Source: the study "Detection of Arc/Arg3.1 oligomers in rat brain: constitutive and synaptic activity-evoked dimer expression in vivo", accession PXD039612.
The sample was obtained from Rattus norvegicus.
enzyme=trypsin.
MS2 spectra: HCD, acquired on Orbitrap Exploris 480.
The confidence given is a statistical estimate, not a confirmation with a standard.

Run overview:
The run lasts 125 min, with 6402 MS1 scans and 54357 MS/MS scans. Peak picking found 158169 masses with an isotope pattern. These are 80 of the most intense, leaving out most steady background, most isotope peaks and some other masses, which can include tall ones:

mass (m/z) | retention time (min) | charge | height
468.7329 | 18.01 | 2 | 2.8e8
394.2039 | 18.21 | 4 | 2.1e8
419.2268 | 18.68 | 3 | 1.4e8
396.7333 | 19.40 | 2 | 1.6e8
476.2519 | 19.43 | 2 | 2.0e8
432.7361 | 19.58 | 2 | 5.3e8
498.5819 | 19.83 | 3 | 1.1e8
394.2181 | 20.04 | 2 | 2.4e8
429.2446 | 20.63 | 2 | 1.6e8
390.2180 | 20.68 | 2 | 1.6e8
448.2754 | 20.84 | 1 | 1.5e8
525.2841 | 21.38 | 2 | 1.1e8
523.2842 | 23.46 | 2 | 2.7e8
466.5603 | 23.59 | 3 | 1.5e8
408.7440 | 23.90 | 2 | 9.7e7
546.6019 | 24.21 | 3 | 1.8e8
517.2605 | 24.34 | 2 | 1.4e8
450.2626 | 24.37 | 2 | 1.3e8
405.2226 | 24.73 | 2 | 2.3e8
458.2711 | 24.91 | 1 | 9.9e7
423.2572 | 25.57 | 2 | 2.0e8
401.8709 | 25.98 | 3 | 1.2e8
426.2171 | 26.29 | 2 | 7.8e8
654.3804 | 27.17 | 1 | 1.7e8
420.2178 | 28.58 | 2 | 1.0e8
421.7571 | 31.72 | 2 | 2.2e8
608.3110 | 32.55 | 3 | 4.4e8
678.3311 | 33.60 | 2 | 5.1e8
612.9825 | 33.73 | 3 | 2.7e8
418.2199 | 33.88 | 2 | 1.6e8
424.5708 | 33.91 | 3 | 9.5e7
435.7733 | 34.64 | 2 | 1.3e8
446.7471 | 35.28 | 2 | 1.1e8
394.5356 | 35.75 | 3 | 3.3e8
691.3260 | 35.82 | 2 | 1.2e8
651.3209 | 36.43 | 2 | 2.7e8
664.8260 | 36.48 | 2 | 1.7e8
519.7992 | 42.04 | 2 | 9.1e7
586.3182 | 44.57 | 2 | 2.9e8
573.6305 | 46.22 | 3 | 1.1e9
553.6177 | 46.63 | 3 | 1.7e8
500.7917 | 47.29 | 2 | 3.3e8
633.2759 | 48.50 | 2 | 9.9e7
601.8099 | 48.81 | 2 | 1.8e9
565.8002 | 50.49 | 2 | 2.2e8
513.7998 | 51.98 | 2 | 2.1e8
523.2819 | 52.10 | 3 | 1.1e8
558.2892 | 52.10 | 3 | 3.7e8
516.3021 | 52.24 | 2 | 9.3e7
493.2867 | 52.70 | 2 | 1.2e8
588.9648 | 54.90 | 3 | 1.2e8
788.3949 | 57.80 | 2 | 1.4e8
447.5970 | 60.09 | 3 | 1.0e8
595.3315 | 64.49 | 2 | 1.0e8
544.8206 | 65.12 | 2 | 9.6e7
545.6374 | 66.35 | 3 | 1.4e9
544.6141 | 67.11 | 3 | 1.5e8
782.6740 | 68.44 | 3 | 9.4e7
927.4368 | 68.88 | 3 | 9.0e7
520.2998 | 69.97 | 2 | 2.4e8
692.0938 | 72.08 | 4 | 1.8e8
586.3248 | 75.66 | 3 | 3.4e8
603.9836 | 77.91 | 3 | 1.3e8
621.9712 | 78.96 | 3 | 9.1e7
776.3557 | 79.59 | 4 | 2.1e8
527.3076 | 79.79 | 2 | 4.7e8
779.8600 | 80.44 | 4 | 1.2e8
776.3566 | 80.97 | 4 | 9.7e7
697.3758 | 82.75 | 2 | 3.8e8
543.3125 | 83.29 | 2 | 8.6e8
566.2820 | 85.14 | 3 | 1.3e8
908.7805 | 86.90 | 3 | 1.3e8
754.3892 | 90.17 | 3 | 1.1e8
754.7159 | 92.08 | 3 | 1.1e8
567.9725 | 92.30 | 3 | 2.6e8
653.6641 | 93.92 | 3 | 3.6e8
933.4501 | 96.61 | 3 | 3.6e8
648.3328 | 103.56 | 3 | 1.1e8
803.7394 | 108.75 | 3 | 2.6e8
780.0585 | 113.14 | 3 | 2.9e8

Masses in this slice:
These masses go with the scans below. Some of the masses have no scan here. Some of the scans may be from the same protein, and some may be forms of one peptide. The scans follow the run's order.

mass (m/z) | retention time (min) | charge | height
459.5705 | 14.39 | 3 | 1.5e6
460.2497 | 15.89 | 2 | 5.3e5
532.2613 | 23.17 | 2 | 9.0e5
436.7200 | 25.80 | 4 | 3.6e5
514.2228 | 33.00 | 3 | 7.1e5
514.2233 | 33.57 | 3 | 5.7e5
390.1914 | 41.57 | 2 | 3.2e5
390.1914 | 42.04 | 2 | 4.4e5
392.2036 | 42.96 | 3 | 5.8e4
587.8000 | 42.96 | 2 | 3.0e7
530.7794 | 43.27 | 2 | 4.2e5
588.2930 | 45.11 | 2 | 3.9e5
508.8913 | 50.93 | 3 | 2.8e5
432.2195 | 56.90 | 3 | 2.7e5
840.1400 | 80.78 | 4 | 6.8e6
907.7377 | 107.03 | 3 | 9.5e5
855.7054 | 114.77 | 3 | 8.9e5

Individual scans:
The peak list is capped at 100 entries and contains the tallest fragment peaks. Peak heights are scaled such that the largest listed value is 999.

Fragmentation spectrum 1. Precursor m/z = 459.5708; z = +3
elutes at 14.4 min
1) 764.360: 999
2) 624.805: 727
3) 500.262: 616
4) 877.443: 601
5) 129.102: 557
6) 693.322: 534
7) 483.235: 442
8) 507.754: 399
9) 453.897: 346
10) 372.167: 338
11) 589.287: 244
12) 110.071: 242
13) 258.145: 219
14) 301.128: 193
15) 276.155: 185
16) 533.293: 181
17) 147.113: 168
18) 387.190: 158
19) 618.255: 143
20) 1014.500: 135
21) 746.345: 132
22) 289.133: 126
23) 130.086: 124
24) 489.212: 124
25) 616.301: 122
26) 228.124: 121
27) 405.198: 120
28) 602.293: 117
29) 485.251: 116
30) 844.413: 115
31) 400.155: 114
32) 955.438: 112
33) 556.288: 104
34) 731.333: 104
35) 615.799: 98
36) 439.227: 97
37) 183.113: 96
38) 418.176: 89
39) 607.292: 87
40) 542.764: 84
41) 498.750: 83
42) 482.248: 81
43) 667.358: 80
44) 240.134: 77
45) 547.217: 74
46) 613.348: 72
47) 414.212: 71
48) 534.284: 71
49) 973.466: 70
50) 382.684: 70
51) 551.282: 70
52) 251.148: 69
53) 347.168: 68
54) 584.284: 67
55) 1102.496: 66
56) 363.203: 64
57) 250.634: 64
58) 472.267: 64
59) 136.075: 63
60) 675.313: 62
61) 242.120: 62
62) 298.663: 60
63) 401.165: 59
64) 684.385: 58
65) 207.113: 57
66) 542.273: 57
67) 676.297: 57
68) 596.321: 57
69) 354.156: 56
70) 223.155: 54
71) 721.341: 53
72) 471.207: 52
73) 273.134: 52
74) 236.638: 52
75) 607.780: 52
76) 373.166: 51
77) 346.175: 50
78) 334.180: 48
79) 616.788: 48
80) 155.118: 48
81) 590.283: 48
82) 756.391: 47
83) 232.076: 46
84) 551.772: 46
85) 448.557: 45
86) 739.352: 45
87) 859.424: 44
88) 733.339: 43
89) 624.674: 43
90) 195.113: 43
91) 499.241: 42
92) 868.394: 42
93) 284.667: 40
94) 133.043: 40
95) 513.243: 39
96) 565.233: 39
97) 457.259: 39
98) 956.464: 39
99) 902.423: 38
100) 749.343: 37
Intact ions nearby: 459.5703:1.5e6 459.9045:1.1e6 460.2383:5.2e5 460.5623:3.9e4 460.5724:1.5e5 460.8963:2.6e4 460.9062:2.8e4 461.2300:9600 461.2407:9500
Suggested sequence: KAYHLAC(cam)KEEK
Match confidence: near certain
Protein: Protein kinase C and casein kinase substrate in neurons protein 1 (Pacsin1, Q9Z0W5)
Marked peaks: y6 (764.360), y10++ (624.805), b4 (500.262), y7 (877.443), y1-H2O (129.102), y5 (693.322), b4-NH3 (483.235), y8++ (507.754), precursor-NH3+++ (453.897), internal AYH (372.167), y9++ (589.287), immonium H (110.071), y2-H2O (258.145), internal YH (301.128), y2 (276.155), y4 (533.293), y1 (147.113), y3-H2O (387.190), y8 (1014.500), y6-H2O (746.345), internal C(cam)K (289.133), y1-NH3 (130.086), internal AC(cam)KE (489.212), b10++ isotope (616.301), y3 (405.198), internal AYHL (485.251), b7 (844.413), b10++ (615.799), y7++ (439.227), b2-NH3 (183.113), internal C(cam)KE (418.176), b10-NH3++ (607.292), b9-NH3++ (542.764), y8-H2O++ (498.750), b4-H2O (482.248), b6-NH3 (667.358), internal C(cam)KEE (547.217), b5 (613.348), internal YHL (414.212), y6++ (382.684), b9++ (551.282), internal HL (251.148), y5++ (347.168), b3 (363.203), b4++ (250.634), a4 (472.267), immonium Y (136.075), y5-H2O (675.313), b4-NH3++ (242.120), b5-NH3++ (298.663), b6 (684.385), b9-H2O++ (542.273), y5-NH3 (676.297), b5-NH3 (596.321), internal HL-CO (223.155), internal YH-CO (273.134), b3-NH3 (346.175), b6-NH3++ (334.180), internal AC(cam) (232.076), y8-NH3++ (499.241), immonium C(cam) (133.043)

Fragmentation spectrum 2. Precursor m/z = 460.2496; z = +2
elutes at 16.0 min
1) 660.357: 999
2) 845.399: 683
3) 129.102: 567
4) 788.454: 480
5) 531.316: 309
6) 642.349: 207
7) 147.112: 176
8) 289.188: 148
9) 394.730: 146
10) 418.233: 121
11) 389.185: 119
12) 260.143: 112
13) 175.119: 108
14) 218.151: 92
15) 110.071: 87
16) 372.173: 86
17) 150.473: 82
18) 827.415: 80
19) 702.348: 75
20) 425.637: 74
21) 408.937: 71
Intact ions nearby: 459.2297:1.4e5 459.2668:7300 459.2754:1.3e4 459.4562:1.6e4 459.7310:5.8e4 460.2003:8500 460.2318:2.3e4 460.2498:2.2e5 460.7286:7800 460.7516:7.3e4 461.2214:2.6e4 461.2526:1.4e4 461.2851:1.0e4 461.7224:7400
Suggested sequence: MKELEAAK
Match confidence: near certain
Protein: Protein kinase C and casein kinase substrate in neurons protein 1 (Pacsin1, Q9Z0W5)
Marked peaks: y6 (660.357), y1-H2O (129.102), y7 (788.454), y5 (531.316), y6-H2O (642.349), y1 (147.112), y3 (289.188), y7++ (394.730), y4 (418.233), b3 (389.185), b2 (260.143), y2 (218.151), b6 (702.348)

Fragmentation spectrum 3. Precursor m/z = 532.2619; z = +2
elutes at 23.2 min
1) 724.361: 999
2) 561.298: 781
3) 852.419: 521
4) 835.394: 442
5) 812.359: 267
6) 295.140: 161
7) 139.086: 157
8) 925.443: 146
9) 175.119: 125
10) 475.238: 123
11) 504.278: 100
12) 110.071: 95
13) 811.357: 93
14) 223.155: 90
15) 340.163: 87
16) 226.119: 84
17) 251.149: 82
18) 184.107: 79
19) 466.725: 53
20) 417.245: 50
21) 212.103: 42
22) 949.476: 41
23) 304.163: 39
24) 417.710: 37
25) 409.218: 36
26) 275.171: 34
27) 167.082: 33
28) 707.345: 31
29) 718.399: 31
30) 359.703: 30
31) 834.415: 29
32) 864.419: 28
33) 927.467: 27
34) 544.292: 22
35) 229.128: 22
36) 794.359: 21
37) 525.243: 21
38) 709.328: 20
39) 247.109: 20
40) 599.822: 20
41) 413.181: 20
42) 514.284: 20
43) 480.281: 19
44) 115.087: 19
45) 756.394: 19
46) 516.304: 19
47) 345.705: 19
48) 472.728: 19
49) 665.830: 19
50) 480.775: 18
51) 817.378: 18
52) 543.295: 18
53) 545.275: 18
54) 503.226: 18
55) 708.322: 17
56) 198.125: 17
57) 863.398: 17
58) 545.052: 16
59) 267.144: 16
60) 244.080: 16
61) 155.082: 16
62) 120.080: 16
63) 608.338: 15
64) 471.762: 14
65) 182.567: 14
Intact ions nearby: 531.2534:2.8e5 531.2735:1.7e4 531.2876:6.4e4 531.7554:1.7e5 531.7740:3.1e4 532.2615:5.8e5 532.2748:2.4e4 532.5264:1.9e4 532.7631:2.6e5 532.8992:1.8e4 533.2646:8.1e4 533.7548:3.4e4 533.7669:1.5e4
Suggested sequence: (cam)-GPQYGSLER
Match confidence: very likely
Protein: Protein kinase C and casein kinase substrate in neurons protein 1 (Pacsin1, Q9Z0W5)
Marked peaks: y6 (724.361), y5 (561.298), y7 (852.419), y7-NH3 (835.394), y1 (175.119), y8++ (475.238), y4 (504.278), b3 (340.163), internal PQ (226.119), a2 (184.107), y8-NH3++ (466.725), y3 (417.245), b2 (212.103), y8 (949.476), y2 (304.163), y7-H2O++ (417.710), y6-NH3 (707.345), y7-H2O (834.415), y5-H2O (543.295), b4 (503.226), internal PQ-CO (198.125)

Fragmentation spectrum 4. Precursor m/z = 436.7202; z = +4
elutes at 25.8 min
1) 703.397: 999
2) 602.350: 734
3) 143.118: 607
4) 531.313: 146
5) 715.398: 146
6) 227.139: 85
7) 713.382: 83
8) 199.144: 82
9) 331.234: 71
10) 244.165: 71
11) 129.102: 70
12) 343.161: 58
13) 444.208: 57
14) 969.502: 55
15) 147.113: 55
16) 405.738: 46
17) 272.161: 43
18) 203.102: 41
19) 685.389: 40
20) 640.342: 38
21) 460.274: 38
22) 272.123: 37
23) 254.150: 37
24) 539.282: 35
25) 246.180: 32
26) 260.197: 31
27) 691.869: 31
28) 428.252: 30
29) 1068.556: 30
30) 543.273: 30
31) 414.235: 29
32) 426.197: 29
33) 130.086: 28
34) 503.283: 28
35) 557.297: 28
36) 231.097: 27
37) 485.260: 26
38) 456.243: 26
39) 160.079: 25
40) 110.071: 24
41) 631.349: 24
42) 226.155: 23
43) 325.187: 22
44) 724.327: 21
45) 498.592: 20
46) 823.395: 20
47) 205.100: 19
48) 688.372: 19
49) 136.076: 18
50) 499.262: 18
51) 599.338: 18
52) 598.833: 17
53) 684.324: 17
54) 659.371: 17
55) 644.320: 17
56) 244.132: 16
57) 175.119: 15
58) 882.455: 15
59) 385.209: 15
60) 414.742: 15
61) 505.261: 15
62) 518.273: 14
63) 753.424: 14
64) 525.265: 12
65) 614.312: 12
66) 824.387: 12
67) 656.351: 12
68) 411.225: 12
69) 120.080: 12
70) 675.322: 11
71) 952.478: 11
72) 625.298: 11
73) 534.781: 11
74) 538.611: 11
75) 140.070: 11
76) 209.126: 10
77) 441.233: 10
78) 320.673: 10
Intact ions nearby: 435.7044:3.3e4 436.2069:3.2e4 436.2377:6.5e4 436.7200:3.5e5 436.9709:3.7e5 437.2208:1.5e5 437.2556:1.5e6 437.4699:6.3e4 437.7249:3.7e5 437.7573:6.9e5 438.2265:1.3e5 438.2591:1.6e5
Suggested sequence: MTEADKVSELHQEVK
Match confidence: very likely
Protein: Protein kinase C and casein kinase substrate in neurons protein 1 (Pacsin1, Q9Z0W5)
Marked peaks: y1-H2O (129.102), y8 (969.502), y1 (147.113), y5 (640.342), y2 (246.180), y12++ (691.869), y9 (1068.556), y1-NH3 (130.086), y4 (503.283), y8++ (485.260), immonium H (110.071), a2 (205.100), y10++ isotope (599.338), y10++ (598.833), y7 (882.455), y6 (753.424), y11++ (656.351), y8-NH3 (952.478), y9++ (534.781), y5++ (320.673)

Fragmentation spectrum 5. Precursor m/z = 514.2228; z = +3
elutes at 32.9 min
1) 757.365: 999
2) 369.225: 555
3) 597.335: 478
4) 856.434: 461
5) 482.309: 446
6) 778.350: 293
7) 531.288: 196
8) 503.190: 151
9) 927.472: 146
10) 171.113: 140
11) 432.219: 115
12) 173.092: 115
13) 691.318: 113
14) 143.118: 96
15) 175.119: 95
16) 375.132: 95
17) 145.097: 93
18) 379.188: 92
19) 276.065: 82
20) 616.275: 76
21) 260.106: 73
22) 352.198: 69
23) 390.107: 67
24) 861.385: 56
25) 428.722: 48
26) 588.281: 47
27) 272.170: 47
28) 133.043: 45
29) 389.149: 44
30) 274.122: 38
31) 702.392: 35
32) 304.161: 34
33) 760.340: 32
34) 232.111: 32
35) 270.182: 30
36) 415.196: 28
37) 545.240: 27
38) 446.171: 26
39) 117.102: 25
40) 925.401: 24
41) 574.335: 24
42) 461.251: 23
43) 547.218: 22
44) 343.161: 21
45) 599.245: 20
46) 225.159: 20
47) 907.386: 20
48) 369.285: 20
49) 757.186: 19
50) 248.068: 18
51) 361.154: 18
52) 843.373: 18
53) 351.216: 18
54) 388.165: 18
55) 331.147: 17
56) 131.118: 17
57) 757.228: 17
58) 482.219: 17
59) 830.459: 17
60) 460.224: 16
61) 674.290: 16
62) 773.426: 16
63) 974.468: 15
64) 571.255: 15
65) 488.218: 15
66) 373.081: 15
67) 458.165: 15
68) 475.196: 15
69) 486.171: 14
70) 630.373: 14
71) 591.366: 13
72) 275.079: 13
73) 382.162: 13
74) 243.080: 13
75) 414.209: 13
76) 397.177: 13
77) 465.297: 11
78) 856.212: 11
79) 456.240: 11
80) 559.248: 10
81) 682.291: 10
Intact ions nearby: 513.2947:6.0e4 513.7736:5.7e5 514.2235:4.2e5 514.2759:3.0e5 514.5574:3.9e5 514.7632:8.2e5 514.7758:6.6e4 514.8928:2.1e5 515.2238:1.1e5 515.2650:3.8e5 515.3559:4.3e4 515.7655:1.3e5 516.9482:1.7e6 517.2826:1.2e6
Suggested sequence: LC(cam)NDLM(ox)SC(cam)VQER
Match confidence: near certain
Protein: Protein kinase C and casein kinase substrate in neurons protein 1 (Pacsin1, Q9Z0W5)
Marked peaks: y6 (778.350), y4 (531.288), b4 (503.190), y3 (432.219), y5 (691.318), y1 (175.119), b5 (616.275), internal C(cam)ND (390.107), y7-CH4SO (861.385), a5 (588.281), immonium C(cam) (133.043), b2 (274.122), y2 (304.161), y6-H2O (760.340), y3-NH3 (415.196), internal NDL (343.161), b5-NH3 (599.245), b3 (388.165), y5-NH3 (674.290), y8-CH4SO (974.468), a4 (475.196), y3-H2O (414.209)
Another precursor seems to contribute: TAVC(cam)DIPPR, 2+, precursor 514.76. Ions: b2 (173.092), y2 (272.170), y3 (369.225), y4 (482.309), b5 (547.218), y5 (597.335), y6 (757.365), y7 (856.434), y8 (927.472)

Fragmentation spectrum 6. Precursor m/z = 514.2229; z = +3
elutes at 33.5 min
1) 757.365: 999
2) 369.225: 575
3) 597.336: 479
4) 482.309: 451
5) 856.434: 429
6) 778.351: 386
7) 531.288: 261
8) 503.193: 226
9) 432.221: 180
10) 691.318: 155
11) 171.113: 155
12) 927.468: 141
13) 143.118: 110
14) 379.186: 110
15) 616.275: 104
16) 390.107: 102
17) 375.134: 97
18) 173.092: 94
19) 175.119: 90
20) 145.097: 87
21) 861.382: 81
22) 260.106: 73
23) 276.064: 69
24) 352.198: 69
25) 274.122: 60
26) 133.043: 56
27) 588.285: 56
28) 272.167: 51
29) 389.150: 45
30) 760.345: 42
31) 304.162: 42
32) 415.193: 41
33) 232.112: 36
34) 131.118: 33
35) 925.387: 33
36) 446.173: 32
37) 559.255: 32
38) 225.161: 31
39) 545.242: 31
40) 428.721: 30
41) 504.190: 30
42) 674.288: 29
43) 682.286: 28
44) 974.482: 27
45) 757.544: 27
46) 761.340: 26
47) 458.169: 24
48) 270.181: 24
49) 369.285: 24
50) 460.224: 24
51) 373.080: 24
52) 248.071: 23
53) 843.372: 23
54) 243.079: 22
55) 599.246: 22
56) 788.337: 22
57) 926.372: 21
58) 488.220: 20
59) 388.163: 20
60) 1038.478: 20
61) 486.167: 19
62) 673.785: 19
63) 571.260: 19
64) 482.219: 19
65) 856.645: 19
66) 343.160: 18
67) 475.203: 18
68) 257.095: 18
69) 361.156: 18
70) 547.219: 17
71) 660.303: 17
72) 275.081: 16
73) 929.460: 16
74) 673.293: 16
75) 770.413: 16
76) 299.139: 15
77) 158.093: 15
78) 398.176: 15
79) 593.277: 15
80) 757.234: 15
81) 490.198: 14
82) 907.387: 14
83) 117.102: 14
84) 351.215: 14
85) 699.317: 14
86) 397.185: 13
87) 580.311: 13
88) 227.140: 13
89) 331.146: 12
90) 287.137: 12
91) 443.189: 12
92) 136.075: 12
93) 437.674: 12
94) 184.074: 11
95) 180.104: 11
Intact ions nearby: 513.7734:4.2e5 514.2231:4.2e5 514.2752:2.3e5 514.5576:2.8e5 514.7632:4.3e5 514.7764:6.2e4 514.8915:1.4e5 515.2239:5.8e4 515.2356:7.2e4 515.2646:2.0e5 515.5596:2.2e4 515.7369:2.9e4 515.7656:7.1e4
Same precursor as scan 5. The peaks in common include that scan's b4, b5, y1, y2, y3, y4, y5 and y6.
Suggested sequence: LC(cam)NDLM(ox)SC(cam)VQER
Match confidence: near certain
Protein: Protein kinase C and casein kinase substrate in neurons protein 1 (Pacsin1, Q9Z0W5)
Marked peaks: y6 (778.351), y4 (531.288), b4 (503.193), y3 (432.221), y5 (691.318), b5 (616.275), internal C(cam)ND (390.107), y1 (175.119), b2 (274.122), immonium C(cam) (133.043), a5 (588.285), y6-H2O (760.345), y2 (304.162), y3-NH3 (415.193), y7 (925.387), y5-NH3 (674.288), b5-NH3 (599.246), b3 (388.163), y8 (1038.478), b4-NH3 (486.167), internal NDL (343.160), y1-NH3 (158.093), internal NDLM(ox) (490.198), b6-CH4SO (699.317), y2-NH3 (287.137)
Another precursor seems to contribute: TAVC(cam)DIPPR, 2+, precursor 514.76. Ions: b2 (173.092), y3 (369.225), y4 (482.309), b5 (547.219), y5 (597.336), b6 (660.303), y6 (757.365), y7 (856.434), y8 (927.468)

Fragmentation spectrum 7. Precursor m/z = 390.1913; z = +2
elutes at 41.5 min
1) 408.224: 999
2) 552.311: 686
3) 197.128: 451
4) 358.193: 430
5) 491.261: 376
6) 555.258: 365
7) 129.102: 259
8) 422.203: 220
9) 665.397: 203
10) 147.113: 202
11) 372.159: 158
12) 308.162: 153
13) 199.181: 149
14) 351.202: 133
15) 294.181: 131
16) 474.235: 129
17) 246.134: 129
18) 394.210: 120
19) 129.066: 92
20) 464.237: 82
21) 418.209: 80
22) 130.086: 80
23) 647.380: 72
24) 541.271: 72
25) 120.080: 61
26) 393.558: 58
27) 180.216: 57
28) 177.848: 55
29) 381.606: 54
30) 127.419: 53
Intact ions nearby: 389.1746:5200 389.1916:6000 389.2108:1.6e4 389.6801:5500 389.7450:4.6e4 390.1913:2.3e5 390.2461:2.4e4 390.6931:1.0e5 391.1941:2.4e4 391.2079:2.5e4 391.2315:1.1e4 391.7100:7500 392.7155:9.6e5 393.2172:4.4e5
Suggested sequence: (pyro)-QIM(ox)GGFK
Match confidence: near certain
Protein: Protein kinase C and casein kinase substrate in neurons protein 1 (Pacsin1, Q9Z0W5)
Marked peaks: y4 (408.224), a2 (197.128), precursor-CH4SO++ (358.193), y5-CH4SO (491.261), y5 (555.258), y1-H2O (129.102), b5-CH4SO (422.203), y1 (147.113), b3 (372.159), b3-CH4SO (308.162), y3 (351.202), y2 (294.181), y1-NH3 (130.086), immonium F (120.080)

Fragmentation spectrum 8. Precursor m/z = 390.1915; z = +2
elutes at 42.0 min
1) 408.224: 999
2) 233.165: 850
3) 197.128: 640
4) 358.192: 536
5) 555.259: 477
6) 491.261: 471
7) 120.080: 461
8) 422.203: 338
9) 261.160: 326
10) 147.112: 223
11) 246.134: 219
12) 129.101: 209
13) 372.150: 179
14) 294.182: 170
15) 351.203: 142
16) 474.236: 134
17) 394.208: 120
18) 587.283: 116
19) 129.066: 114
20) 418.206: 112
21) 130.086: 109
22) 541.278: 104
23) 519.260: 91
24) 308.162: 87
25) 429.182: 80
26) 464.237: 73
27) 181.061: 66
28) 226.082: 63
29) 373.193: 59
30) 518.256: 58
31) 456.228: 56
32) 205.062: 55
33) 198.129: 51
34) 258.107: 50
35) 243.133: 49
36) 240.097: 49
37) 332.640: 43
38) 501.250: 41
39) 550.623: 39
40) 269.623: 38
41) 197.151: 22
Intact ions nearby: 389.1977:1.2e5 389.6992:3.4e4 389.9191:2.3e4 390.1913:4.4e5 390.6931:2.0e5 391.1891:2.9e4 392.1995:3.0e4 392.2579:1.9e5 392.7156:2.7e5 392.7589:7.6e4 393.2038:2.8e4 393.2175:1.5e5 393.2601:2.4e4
The same precursor as scan 7. The peaks in common include scan 7's y1, y2, y3, y4 and y5.
Suggested sequence: (pyro)-QIM(ox)GGFK
Match confidence: near certain
Protein: Protein kinase C and casein kinase substrate in neurons protein 1 (Pacsin1, Q9Z0W5)
Marked peaks: y4 (408.224), a2 (197.128), precursor-CH4SO++ (358.192), y5 (555.259), y5-CH4SO (491.261), immonium F (120.080), b5-CH4SO (422.203), y1 (147.112), y1-H2O (129.101), y2 (294.182), y3 (351.203), y1-NH3 (130.086), b3-CH4SO (308.162), b4 (429.182), y5-NH3++ (269.623)

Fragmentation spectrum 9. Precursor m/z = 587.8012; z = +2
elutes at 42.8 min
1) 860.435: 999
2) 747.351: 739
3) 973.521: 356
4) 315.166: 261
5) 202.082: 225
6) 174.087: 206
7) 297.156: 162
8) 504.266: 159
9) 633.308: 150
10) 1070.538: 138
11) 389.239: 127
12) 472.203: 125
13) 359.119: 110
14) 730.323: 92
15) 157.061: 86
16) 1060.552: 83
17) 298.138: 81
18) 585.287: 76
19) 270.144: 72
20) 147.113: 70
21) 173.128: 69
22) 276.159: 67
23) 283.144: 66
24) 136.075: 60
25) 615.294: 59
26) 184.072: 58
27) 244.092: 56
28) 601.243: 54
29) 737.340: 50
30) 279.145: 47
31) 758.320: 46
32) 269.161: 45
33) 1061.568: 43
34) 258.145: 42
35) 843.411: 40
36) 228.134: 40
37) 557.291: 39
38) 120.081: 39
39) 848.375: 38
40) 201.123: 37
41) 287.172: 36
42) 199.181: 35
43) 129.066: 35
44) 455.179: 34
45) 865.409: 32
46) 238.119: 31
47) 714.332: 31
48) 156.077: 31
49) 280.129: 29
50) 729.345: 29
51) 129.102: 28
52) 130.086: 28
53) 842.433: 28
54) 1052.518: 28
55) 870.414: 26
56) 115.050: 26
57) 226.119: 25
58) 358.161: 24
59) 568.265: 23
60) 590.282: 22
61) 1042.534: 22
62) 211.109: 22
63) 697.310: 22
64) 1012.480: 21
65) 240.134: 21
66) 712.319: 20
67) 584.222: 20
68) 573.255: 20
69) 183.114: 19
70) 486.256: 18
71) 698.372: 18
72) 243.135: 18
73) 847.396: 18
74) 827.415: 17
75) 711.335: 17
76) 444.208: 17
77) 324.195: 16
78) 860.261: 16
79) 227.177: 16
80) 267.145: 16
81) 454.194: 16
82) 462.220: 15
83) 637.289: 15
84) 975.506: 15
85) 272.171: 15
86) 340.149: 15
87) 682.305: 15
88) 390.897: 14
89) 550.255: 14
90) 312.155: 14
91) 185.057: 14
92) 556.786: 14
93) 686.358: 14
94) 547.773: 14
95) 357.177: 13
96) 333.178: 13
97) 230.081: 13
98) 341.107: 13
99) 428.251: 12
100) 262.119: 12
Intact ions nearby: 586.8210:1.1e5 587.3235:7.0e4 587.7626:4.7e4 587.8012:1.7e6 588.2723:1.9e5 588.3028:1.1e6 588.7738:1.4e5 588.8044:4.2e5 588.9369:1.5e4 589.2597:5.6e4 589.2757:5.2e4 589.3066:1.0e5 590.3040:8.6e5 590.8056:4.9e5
Suggested sequence: NSLLNEDLEK
Match confidence: near certain
Protein: Protein kinase C and casein kinase substrate in neurons protein 1 (Pacsin1, Q9Z0W5)
Marked peaks: y7 (860.435), y6 (747.351), y8 (973.521), b3 (315.166), b2 (202.082), a2 (174.087), b3-H2O (297.156), y4 (504.266), y5 (633.308), y3 (389.239), internal LNED (472.203), internal NED (359.119), y6-NH3 (730.323), y9 (1060.552), b3-NH3 (298.138), y1 (147.113), internal SL-CO (173.128), y2 (276.159), y5-H2O (615.294), b2-H2O (184.072), internal NE (244.092), y2-H2O (258.145), y7-NH3 (843.411), internal LN (228.134), internal SL (201.123), a3 (287.172), internal LL-CO (199.181), y6-H2O (729.345), y1-H2O (129.102), y1-NH3 (130.086), y7-H2O (842.433), internal EDL (358.161), y9-H2O (1042.534), internal SL-H2O (183.114), y4-H2O (486.256), internal LE (243.135), internal LL (227.177), internal EDL-H2O (340.149), b2-NH3 (185.057), internal LNE (357.177), internal NED-H2O (341.107), b4 (428.251)
Another precursor seems to contribute: YFQFQEEGK, 2+, precursor 588.27. Ions: y3 (333.178), y4 (462.220), y5 (590.282), y7 (865.409), y8 (1012.480)

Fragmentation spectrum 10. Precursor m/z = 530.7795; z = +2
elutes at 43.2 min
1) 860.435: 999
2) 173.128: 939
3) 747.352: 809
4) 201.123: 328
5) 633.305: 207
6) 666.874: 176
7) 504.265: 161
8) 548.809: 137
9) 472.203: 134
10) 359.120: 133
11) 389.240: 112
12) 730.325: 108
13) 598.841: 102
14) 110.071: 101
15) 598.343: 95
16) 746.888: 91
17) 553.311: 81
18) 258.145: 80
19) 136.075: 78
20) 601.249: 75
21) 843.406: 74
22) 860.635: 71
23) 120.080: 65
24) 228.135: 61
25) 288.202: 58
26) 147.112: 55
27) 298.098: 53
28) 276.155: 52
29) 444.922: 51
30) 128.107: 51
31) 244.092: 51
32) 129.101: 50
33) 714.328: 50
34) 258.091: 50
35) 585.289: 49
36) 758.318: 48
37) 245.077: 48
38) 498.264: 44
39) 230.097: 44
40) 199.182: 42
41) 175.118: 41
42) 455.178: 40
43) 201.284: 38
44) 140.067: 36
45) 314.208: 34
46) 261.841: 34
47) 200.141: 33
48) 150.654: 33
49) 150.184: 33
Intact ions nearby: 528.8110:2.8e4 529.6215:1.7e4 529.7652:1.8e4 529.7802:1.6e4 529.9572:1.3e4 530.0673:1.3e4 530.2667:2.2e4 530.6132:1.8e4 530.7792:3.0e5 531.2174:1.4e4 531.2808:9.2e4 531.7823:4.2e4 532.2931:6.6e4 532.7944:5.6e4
Against scan 9, this peptide measures about 114.04 Da lighter. The peaks in common include scan 9's y1, y2, y3, y4, y5, y6 and y7. Moved by the same mass: scan 9's b3 to 201.123 (b2 here), b4 to 314.208 (b3 here).
Suggested sequence: SLLNEDLEK
Match confidence: near certain
Protein: Protein kinase C and casein kinase substrate in neurons protein 1 (Pacsin1, Q9Z0W5)
Marked peaks: y7 (860.435), a2 (173.128), y6 (747.352), b2 (201.123), y5 (633.305), y4 (504.265), internal LNED (472.203), internal NED (359.120), y3 (389.240), y6-NH3 (730.325), y2-H2O (258.145), y7-NH3 (843.406), internal LN (228.135), y1 (147.112), y2 (276.155), internal NE (244.092), y1-H2O (129.101), internal ED (245.077), b3 (314.208), internal LN-CO (200.141)

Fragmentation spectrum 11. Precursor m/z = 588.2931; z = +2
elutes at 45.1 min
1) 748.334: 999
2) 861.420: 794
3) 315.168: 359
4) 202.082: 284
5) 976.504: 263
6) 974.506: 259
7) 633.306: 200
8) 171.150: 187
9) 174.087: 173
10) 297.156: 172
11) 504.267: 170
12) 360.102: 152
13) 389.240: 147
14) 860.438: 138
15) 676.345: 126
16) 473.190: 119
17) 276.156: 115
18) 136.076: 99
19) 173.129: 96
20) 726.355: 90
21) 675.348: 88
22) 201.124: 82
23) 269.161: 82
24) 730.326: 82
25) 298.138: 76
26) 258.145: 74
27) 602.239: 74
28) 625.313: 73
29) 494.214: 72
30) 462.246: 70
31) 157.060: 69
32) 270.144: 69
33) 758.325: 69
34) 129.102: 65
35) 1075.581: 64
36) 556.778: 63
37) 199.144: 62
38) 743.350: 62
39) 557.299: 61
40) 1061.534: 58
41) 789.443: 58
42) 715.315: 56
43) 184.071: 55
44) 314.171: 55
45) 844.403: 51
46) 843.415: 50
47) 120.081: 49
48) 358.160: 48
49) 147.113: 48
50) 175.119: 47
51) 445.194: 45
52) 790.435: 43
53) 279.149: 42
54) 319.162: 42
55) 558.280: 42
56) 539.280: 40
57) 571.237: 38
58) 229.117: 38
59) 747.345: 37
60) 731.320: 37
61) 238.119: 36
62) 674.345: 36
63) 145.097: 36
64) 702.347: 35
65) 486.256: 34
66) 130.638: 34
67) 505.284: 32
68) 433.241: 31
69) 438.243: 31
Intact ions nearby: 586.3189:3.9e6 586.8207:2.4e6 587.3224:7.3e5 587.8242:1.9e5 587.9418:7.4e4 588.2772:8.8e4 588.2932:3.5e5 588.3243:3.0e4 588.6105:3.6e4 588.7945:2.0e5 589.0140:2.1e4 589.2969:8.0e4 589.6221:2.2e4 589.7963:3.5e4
Relative to scan 9, this peptide measures about 0.98 Da heavier. Shared peaks include scan 9's b2, b3, y1, y2, y3, y4 and y5. Moved by the same mass: that scan's y6 to 748.334, y7 to 861.420, y8 to 974.506, y9 to 1061.534.
Suggested sequence: NSLLN(deam)EDLEK
Match confidence: near certain
Protein: Protein kinase C and casein kinase substrate in neurons protein 1 (Pacsin1, Q9Z0W5)
Marked peaks: y6 (748.334), y7 (861.420), b3 (315.168), b2 (202.082), y8 (974.506), y5 (633.306), a2 (174.087), b3-H2O (297.156), y4 (504.267), internal N(deam)ED (360.102), y3 (389.240), internal LN(deam)ED (473.190), y2 (276.156), internal SL-CO (173.129), internal SL (201.124), y6-H2O (730.326), b3-NH3 (298.138), y2-H2O (258.145), y1-H2O (129.102), y9 (1061.534), b2-H2O (184.071), y7-H2O (843.415), internal LN(deam)E (358.160), y1 (147.113), internal LN(deam) (229.117), y4-H2O (486.256)

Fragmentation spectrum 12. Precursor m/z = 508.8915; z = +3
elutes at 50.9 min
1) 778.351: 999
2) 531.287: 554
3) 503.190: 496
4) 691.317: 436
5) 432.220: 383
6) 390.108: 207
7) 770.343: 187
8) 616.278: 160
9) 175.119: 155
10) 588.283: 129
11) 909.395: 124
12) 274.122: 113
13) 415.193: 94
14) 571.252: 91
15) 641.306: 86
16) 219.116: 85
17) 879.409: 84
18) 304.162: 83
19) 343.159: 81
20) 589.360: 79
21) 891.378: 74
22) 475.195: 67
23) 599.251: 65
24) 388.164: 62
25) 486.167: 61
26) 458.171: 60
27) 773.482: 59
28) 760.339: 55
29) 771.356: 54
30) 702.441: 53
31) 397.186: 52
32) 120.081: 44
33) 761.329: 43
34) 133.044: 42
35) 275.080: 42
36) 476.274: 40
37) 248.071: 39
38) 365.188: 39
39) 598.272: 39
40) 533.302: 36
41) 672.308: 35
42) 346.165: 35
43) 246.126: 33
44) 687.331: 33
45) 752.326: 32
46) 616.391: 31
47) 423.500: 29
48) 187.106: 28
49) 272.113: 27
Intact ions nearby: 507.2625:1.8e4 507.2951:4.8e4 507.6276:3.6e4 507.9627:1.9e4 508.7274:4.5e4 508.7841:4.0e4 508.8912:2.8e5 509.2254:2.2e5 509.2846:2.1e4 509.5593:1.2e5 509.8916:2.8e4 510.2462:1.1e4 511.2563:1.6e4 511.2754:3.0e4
Compared with scan 5, this peptide measures about 15.99 Da lighter. Shared peaks include that scan's b4, b5, y1, y2, y3, y4, y5 and y6.
Suggested sequence: LC(cam)NDLMSC(cam)VQER
Match confidence: near certain
Protein: Protein kinase C and casein kinase substrate in neurons protein 1 (Pacsin1, Q9Z0W5)
Marked peaks: y6 (778.351), y4 (531.287), b4 (503.190), y5 (691.317), y3 (432.220), internal C(cam)ND (390.108), b5 (616.278), y1 (175.119), a5 (588.283), y7 (909.395), b2 (274.122), y3-NH3 (415.193), y2 (304.162), internal NDL (343.159), y7-H2O (891.378), a4 (475.195), b5-NH3 (599.251), b3 (388.164), b4-NH3 (486.167), y6-H2O (760.339), y6-NH3 (761.329), immonium C(cam) (133.044), internal C(cam)N (275.080), internal SC(cam) (248.071), b5-H2O (598.272), y5++ (346.165), a2 (246.126)

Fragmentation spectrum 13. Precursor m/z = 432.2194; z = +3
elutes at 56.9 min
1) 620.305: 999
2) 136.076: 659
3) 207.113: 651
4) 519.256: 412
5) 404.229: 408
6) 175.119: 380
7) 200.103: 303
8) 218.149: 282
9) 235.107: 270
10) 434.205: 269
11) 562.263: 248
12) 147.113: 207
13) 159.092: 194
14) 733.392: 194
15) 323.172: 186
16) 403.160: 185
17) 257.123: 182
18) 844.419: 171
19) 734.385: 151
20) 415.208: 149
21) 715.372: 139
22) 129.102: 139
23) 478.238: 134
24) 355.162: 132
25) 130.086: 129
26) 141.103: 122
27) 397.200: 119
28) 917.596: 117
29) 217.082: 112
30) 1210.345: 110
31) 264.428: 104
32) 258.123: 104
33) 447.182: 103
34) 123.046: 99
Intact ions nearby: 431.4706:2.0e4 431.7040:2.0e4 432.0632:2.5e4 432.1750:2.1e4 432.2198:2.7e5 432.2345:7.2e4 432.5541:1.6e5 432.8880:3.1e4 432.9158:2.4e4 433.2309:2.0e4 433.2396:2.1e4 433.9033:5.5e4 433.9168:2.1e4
Suggested sequence: AYAQQLTDWAK
Match confidence: near certain
Protein: Protein kinase C and casein kinase substrate in neurons protein 1 (Pacsin1, Q9Z0W5)
Marked peaks: y5 (620.305), immonium Y (136.076), a2 (207.113), y4 (519.256), y3 (404.229), internal AQ (200.103), y2 (218.149), b2 (235.107), b4 (434.205), b5 (562.263), y1 (147.113), immonium W (159.092), y6 (733.392), internal TDW (403.160), internal QQ (257.123), y7-NH3 (844.419), y6-H2O (715.372), y1-H2O (129.102), y1-NH3 (130.086), internal TD (217.082), internal WA (258.123)

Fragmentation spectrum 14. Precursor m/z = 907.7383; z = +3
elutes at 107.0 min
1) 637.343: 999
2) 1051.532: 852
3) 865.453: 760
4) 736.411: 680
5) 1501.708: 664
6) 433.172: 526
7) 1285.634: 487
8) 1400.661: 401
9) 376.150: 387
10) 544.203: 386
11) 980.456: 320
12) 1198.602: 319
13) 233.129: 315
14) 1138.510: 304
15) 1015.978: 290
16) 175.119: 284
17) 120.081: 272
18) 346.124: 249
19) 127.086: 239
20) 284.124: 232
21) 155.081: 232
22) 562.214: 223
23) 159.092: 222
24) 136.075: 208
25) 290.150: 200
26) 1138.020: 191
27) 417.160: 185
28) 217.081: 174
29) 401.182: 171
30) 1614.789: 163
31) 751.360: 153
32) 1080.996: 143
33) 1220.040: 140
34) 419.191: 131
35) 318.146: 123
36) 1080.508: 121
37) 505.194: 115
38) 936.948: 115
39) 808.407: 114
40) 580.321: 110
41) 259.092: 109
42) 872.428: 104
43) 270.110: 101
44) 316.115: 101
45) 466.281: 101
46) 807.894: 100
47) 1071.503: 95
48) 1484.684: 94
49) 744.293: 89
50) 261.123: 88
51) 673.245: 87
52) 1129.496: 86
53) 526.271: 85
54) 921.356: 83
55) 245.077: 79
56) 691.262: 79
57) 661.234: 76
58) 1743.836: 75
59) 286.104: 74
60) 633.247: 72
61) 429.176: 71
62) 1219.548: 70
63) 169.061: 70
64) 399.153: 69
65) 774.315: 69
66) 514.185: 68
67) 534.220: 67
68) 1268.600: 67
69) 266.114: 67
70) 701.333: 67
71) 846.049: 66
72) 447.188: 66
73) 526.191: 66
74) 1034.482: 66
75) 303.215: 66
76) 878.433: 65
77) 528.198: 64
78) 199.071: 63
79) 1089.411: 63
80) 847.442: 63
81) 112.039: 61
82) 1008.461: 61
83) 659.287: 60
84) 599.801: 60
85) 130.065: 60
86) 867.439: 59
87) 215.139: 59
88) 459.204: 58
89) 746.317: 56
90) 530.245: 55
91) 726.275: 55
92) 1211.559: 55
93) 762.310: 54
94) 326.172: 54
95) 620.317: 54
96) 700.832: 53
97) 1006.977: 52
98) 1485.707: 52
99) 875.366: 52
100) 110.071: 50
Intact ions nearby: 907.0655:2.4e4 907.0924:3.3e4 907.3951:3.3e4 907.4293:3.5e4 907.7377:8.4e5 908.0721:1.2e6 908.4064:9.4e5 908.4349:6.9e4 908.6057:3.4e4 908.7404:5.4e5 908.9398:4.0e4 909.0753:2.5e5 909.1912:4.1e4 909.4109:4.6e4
Suggested sequence: (ac)-SGPYDEASEEITDSFWEVGNYKR
Match confidence: near certain
Protein: Protein kinase C and casein kinase substrate in neurons protein 1 (Pacsin1, Q9Z0W5)
Marked peaks: y5 (637.343), y8 (1051.532), y7 (865.453), y6 (736.411), y12 (1501.708), internal GPYD (433.172), y10 (1285.634), y11 (1400.661), internal PYD (376.150), b5-H2O (544.203), y16++ (980.456), y9 (1198.602), internal PY-CO (233.129), y17++ (1015.978), y1 (175.119), immonium F (120.081), internal SEE (346.124), internal GP-CO (127.086), b3 (284.124), internal GP (155.081), b5 (562.214), immonium W (159.092), immonium Y (136.075), y19++ (1138.020), internal EASE (417.160), internal SE (217.081), y13 (1614.789), y12++ (751.360), y20++ isotope (1220.040), a4 (419.191), internal GPY (318.146), y18++ (1080.508), internal PYDE (505.194), y15++ (936.948), y4 (580.321), internal EE (259.092), y14++ (872.428), internal DEA (316.115), y3 (466.281), y13++ (807.894), y18-H2O++ (1071.503), y12-NH3 (1484.684), b7-H2O (744.293), internal PY (261.123), b6-H2O (673.245), y19-NH3++ (1129.496), y8++ (526.271), internal DE (245.077), b6 (691.262), y14 (1743.836), b4-H2O (429.176), y20++ (1219.548), b2-H2O (169.061), a5 (534.220), y10-NH3 (1268.600), b3-H2O (266.114), y11++ isotope (701.333), b4 (447.188), y2 (303.215), internal SE-H2O (199.071), b10-H2O (1089.411), y7-H2O (847.442), y9++ (599.801), internal IT (215.139), y5-NH3 (620.317), y11++ (700.832), y17-H2O++ (1006.977)

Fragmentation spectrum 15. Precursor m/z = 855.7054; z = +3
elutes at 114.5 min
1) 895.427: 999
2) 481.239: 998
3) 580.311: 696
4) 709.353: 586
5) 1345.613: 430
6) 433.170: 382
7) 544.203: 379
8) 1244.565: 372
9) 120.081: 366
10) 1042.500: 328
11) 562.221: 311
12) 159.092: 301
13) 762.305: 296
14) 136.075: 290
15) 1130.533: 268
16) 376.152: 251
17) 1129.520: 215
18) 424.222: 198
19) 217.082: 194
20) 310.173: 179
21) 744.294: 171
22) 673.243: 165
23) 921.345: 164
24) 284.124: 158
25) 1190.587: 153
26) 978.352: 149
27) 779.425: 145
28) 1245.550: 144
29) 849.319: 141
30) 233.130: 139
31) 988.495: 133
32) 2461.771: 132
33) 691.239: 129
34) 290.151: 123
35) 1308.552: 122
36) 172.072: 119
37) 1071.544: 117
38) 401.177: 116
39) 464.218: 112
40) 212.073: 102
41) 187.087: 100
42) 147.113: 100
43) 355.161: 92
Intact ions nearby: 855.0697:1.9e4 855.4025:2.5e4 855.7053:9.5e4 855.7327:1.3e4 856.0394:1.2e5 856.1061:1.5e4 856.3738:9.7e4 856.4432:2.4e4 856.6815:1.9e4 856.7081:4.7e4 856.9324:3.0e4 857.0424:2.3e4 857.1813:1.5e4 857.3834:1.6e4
Against scan 14, the neutral mass is about 156.10 Da lighter. The peaks in common include that scan's b3 and b5. Moved by the same mass: that scan's y2 to 147.113 (y1 here), y3 to 310.173 (y2 here), y4 to 424.222 (y3 here), y5 to 481.239 (y4 here), y6 to 580.311 (y5 here).
Suggested sequence: (ac)-SGPYDEASEEITDSFWEVGNYK
Match confidence: near certain
Protein: Protein kinase C and casein kinase substrate in neurons protein 1 (Pacsin1, Q9Z0W5)
Marked peaks: y7 (895.427), y4 (481.239), y5 (580.311), y6 (709.353), y11 (1345.613), internal GPYD (433.170), b5-H2O (544.203), y10 (1244.565), immonium F (120.081), y8 (1042.500), b5 (562.221), immonium W (159.092), b7 (762.305), immonium Y (136.075), internal PYD (376.152), y9 (1129.520), y3 (424.222), internal SE (217.082), y2 (310.173), b7-H2O (744.294), b6-H2O (673.243), b3 (284.124), b9 (978.352), b8 (849.319), internal GN (172.072), y4-NH3 (464.218), y1 (147.113)

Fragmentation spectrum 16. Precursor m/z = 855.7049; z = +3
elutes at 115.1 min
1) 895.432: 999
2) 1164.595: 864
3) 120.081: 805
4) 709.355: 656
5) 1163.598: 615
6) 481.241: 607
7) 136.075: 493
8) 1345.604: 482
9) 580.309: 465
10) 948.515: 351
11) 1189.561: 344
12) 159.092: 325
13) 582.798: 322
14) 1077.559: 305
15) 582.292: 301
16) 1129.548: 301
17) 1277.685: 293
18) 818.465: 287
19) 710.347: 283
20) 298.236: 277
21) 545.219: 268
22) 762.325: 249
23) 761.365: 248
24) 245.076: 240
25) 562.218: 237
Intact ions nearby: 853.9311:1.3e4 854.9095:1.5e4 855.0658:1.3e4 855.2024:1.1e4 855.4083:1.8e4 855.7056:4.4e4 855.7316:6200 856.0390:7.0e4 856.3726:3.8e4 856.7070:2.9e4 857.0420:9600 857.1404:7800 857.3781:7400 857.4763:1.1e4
Same precursor as scan 15. Recurring here: scan 15's b5, y4, y5, y6, y7 and y11.
Suggested sequence: (ac)-SGPYDEASEEITDSFWEVGNYK
Match confidence: very likely
Protein: Protein kinase C and casein kinase substrate in neurons protein 1 (Pacsin1, Q9Z0W5)
Marked peaks: y7 (895.432), immonium F (120.081), y6 (709.355), y4 (481.241), immonium Y (136.075), y11 (1345.604), y5 (580.309), immonium W (159.092), y9 (1129.548), internal DE (245.076), b5 (562.218)

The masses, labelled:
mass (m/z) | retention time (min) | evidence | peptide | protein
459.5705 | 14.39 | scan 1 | KAYHLAC(cam)KEEK | Pacsin1
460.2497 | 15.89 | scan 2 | MKELEAAK | Pacsin1
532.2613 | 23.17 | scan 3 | (cam)-GPQYGSLER | Pacsin1
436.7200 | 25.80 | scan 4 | MTEADKVSELHQEVK | Pacsin1
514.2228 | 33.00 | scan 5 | LC(cam)NDLM(ox)SC(cam)VQER | Pacsin1
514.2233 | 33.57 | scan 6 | LC(cam)NDLM(ox)SC(cam)VQER | Pacsin1
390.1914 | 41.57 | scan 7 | (pyro)-QIM(ox)GGFK | Pacsin1
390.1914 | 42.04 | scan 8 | (pyro)-QIM(ox)GGFK | Pacsin1
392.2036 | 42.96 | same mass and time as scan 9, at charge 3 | NSLLNEDLEK | Pacsin1
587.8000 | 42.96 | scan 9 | NSLLNEDLEK | Pacsin1
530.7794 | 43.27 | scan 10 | SLLNEDLEK | Pacsin1
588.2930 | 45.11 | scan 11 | NSLLN(deam)EDLEK | Pacsin1
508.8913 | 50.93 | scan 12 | LC(cam)NDLMSC(cam)VQER | Pacsin1
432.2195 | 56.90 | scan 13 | AYAQQLTDWAK | Pacsin1
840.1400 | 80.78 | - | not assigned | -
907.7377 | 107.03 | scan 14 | (ac)-SGPYDEASEEITDSFWEVGNYKR | Pacsin1
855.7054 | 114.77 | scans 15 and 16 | (ac)-SGPYDEASEEITDSFWEVGNYK | Pacsin1

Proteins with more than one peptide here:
- Scans 1, 2, 3, 4, 5, 6, 7, 8, 9, 10, 11, 12, 13, 14, 15 and 16: 11 peptides of Protein kinase C and casein kinase substrate in neurons protein 1 (Pacsin1, Q9Z0W5). These scans cover residues 2-24, 35-46, 52-62, 71-79, 85-109, 121-127 and 147-165 of its 441 residues.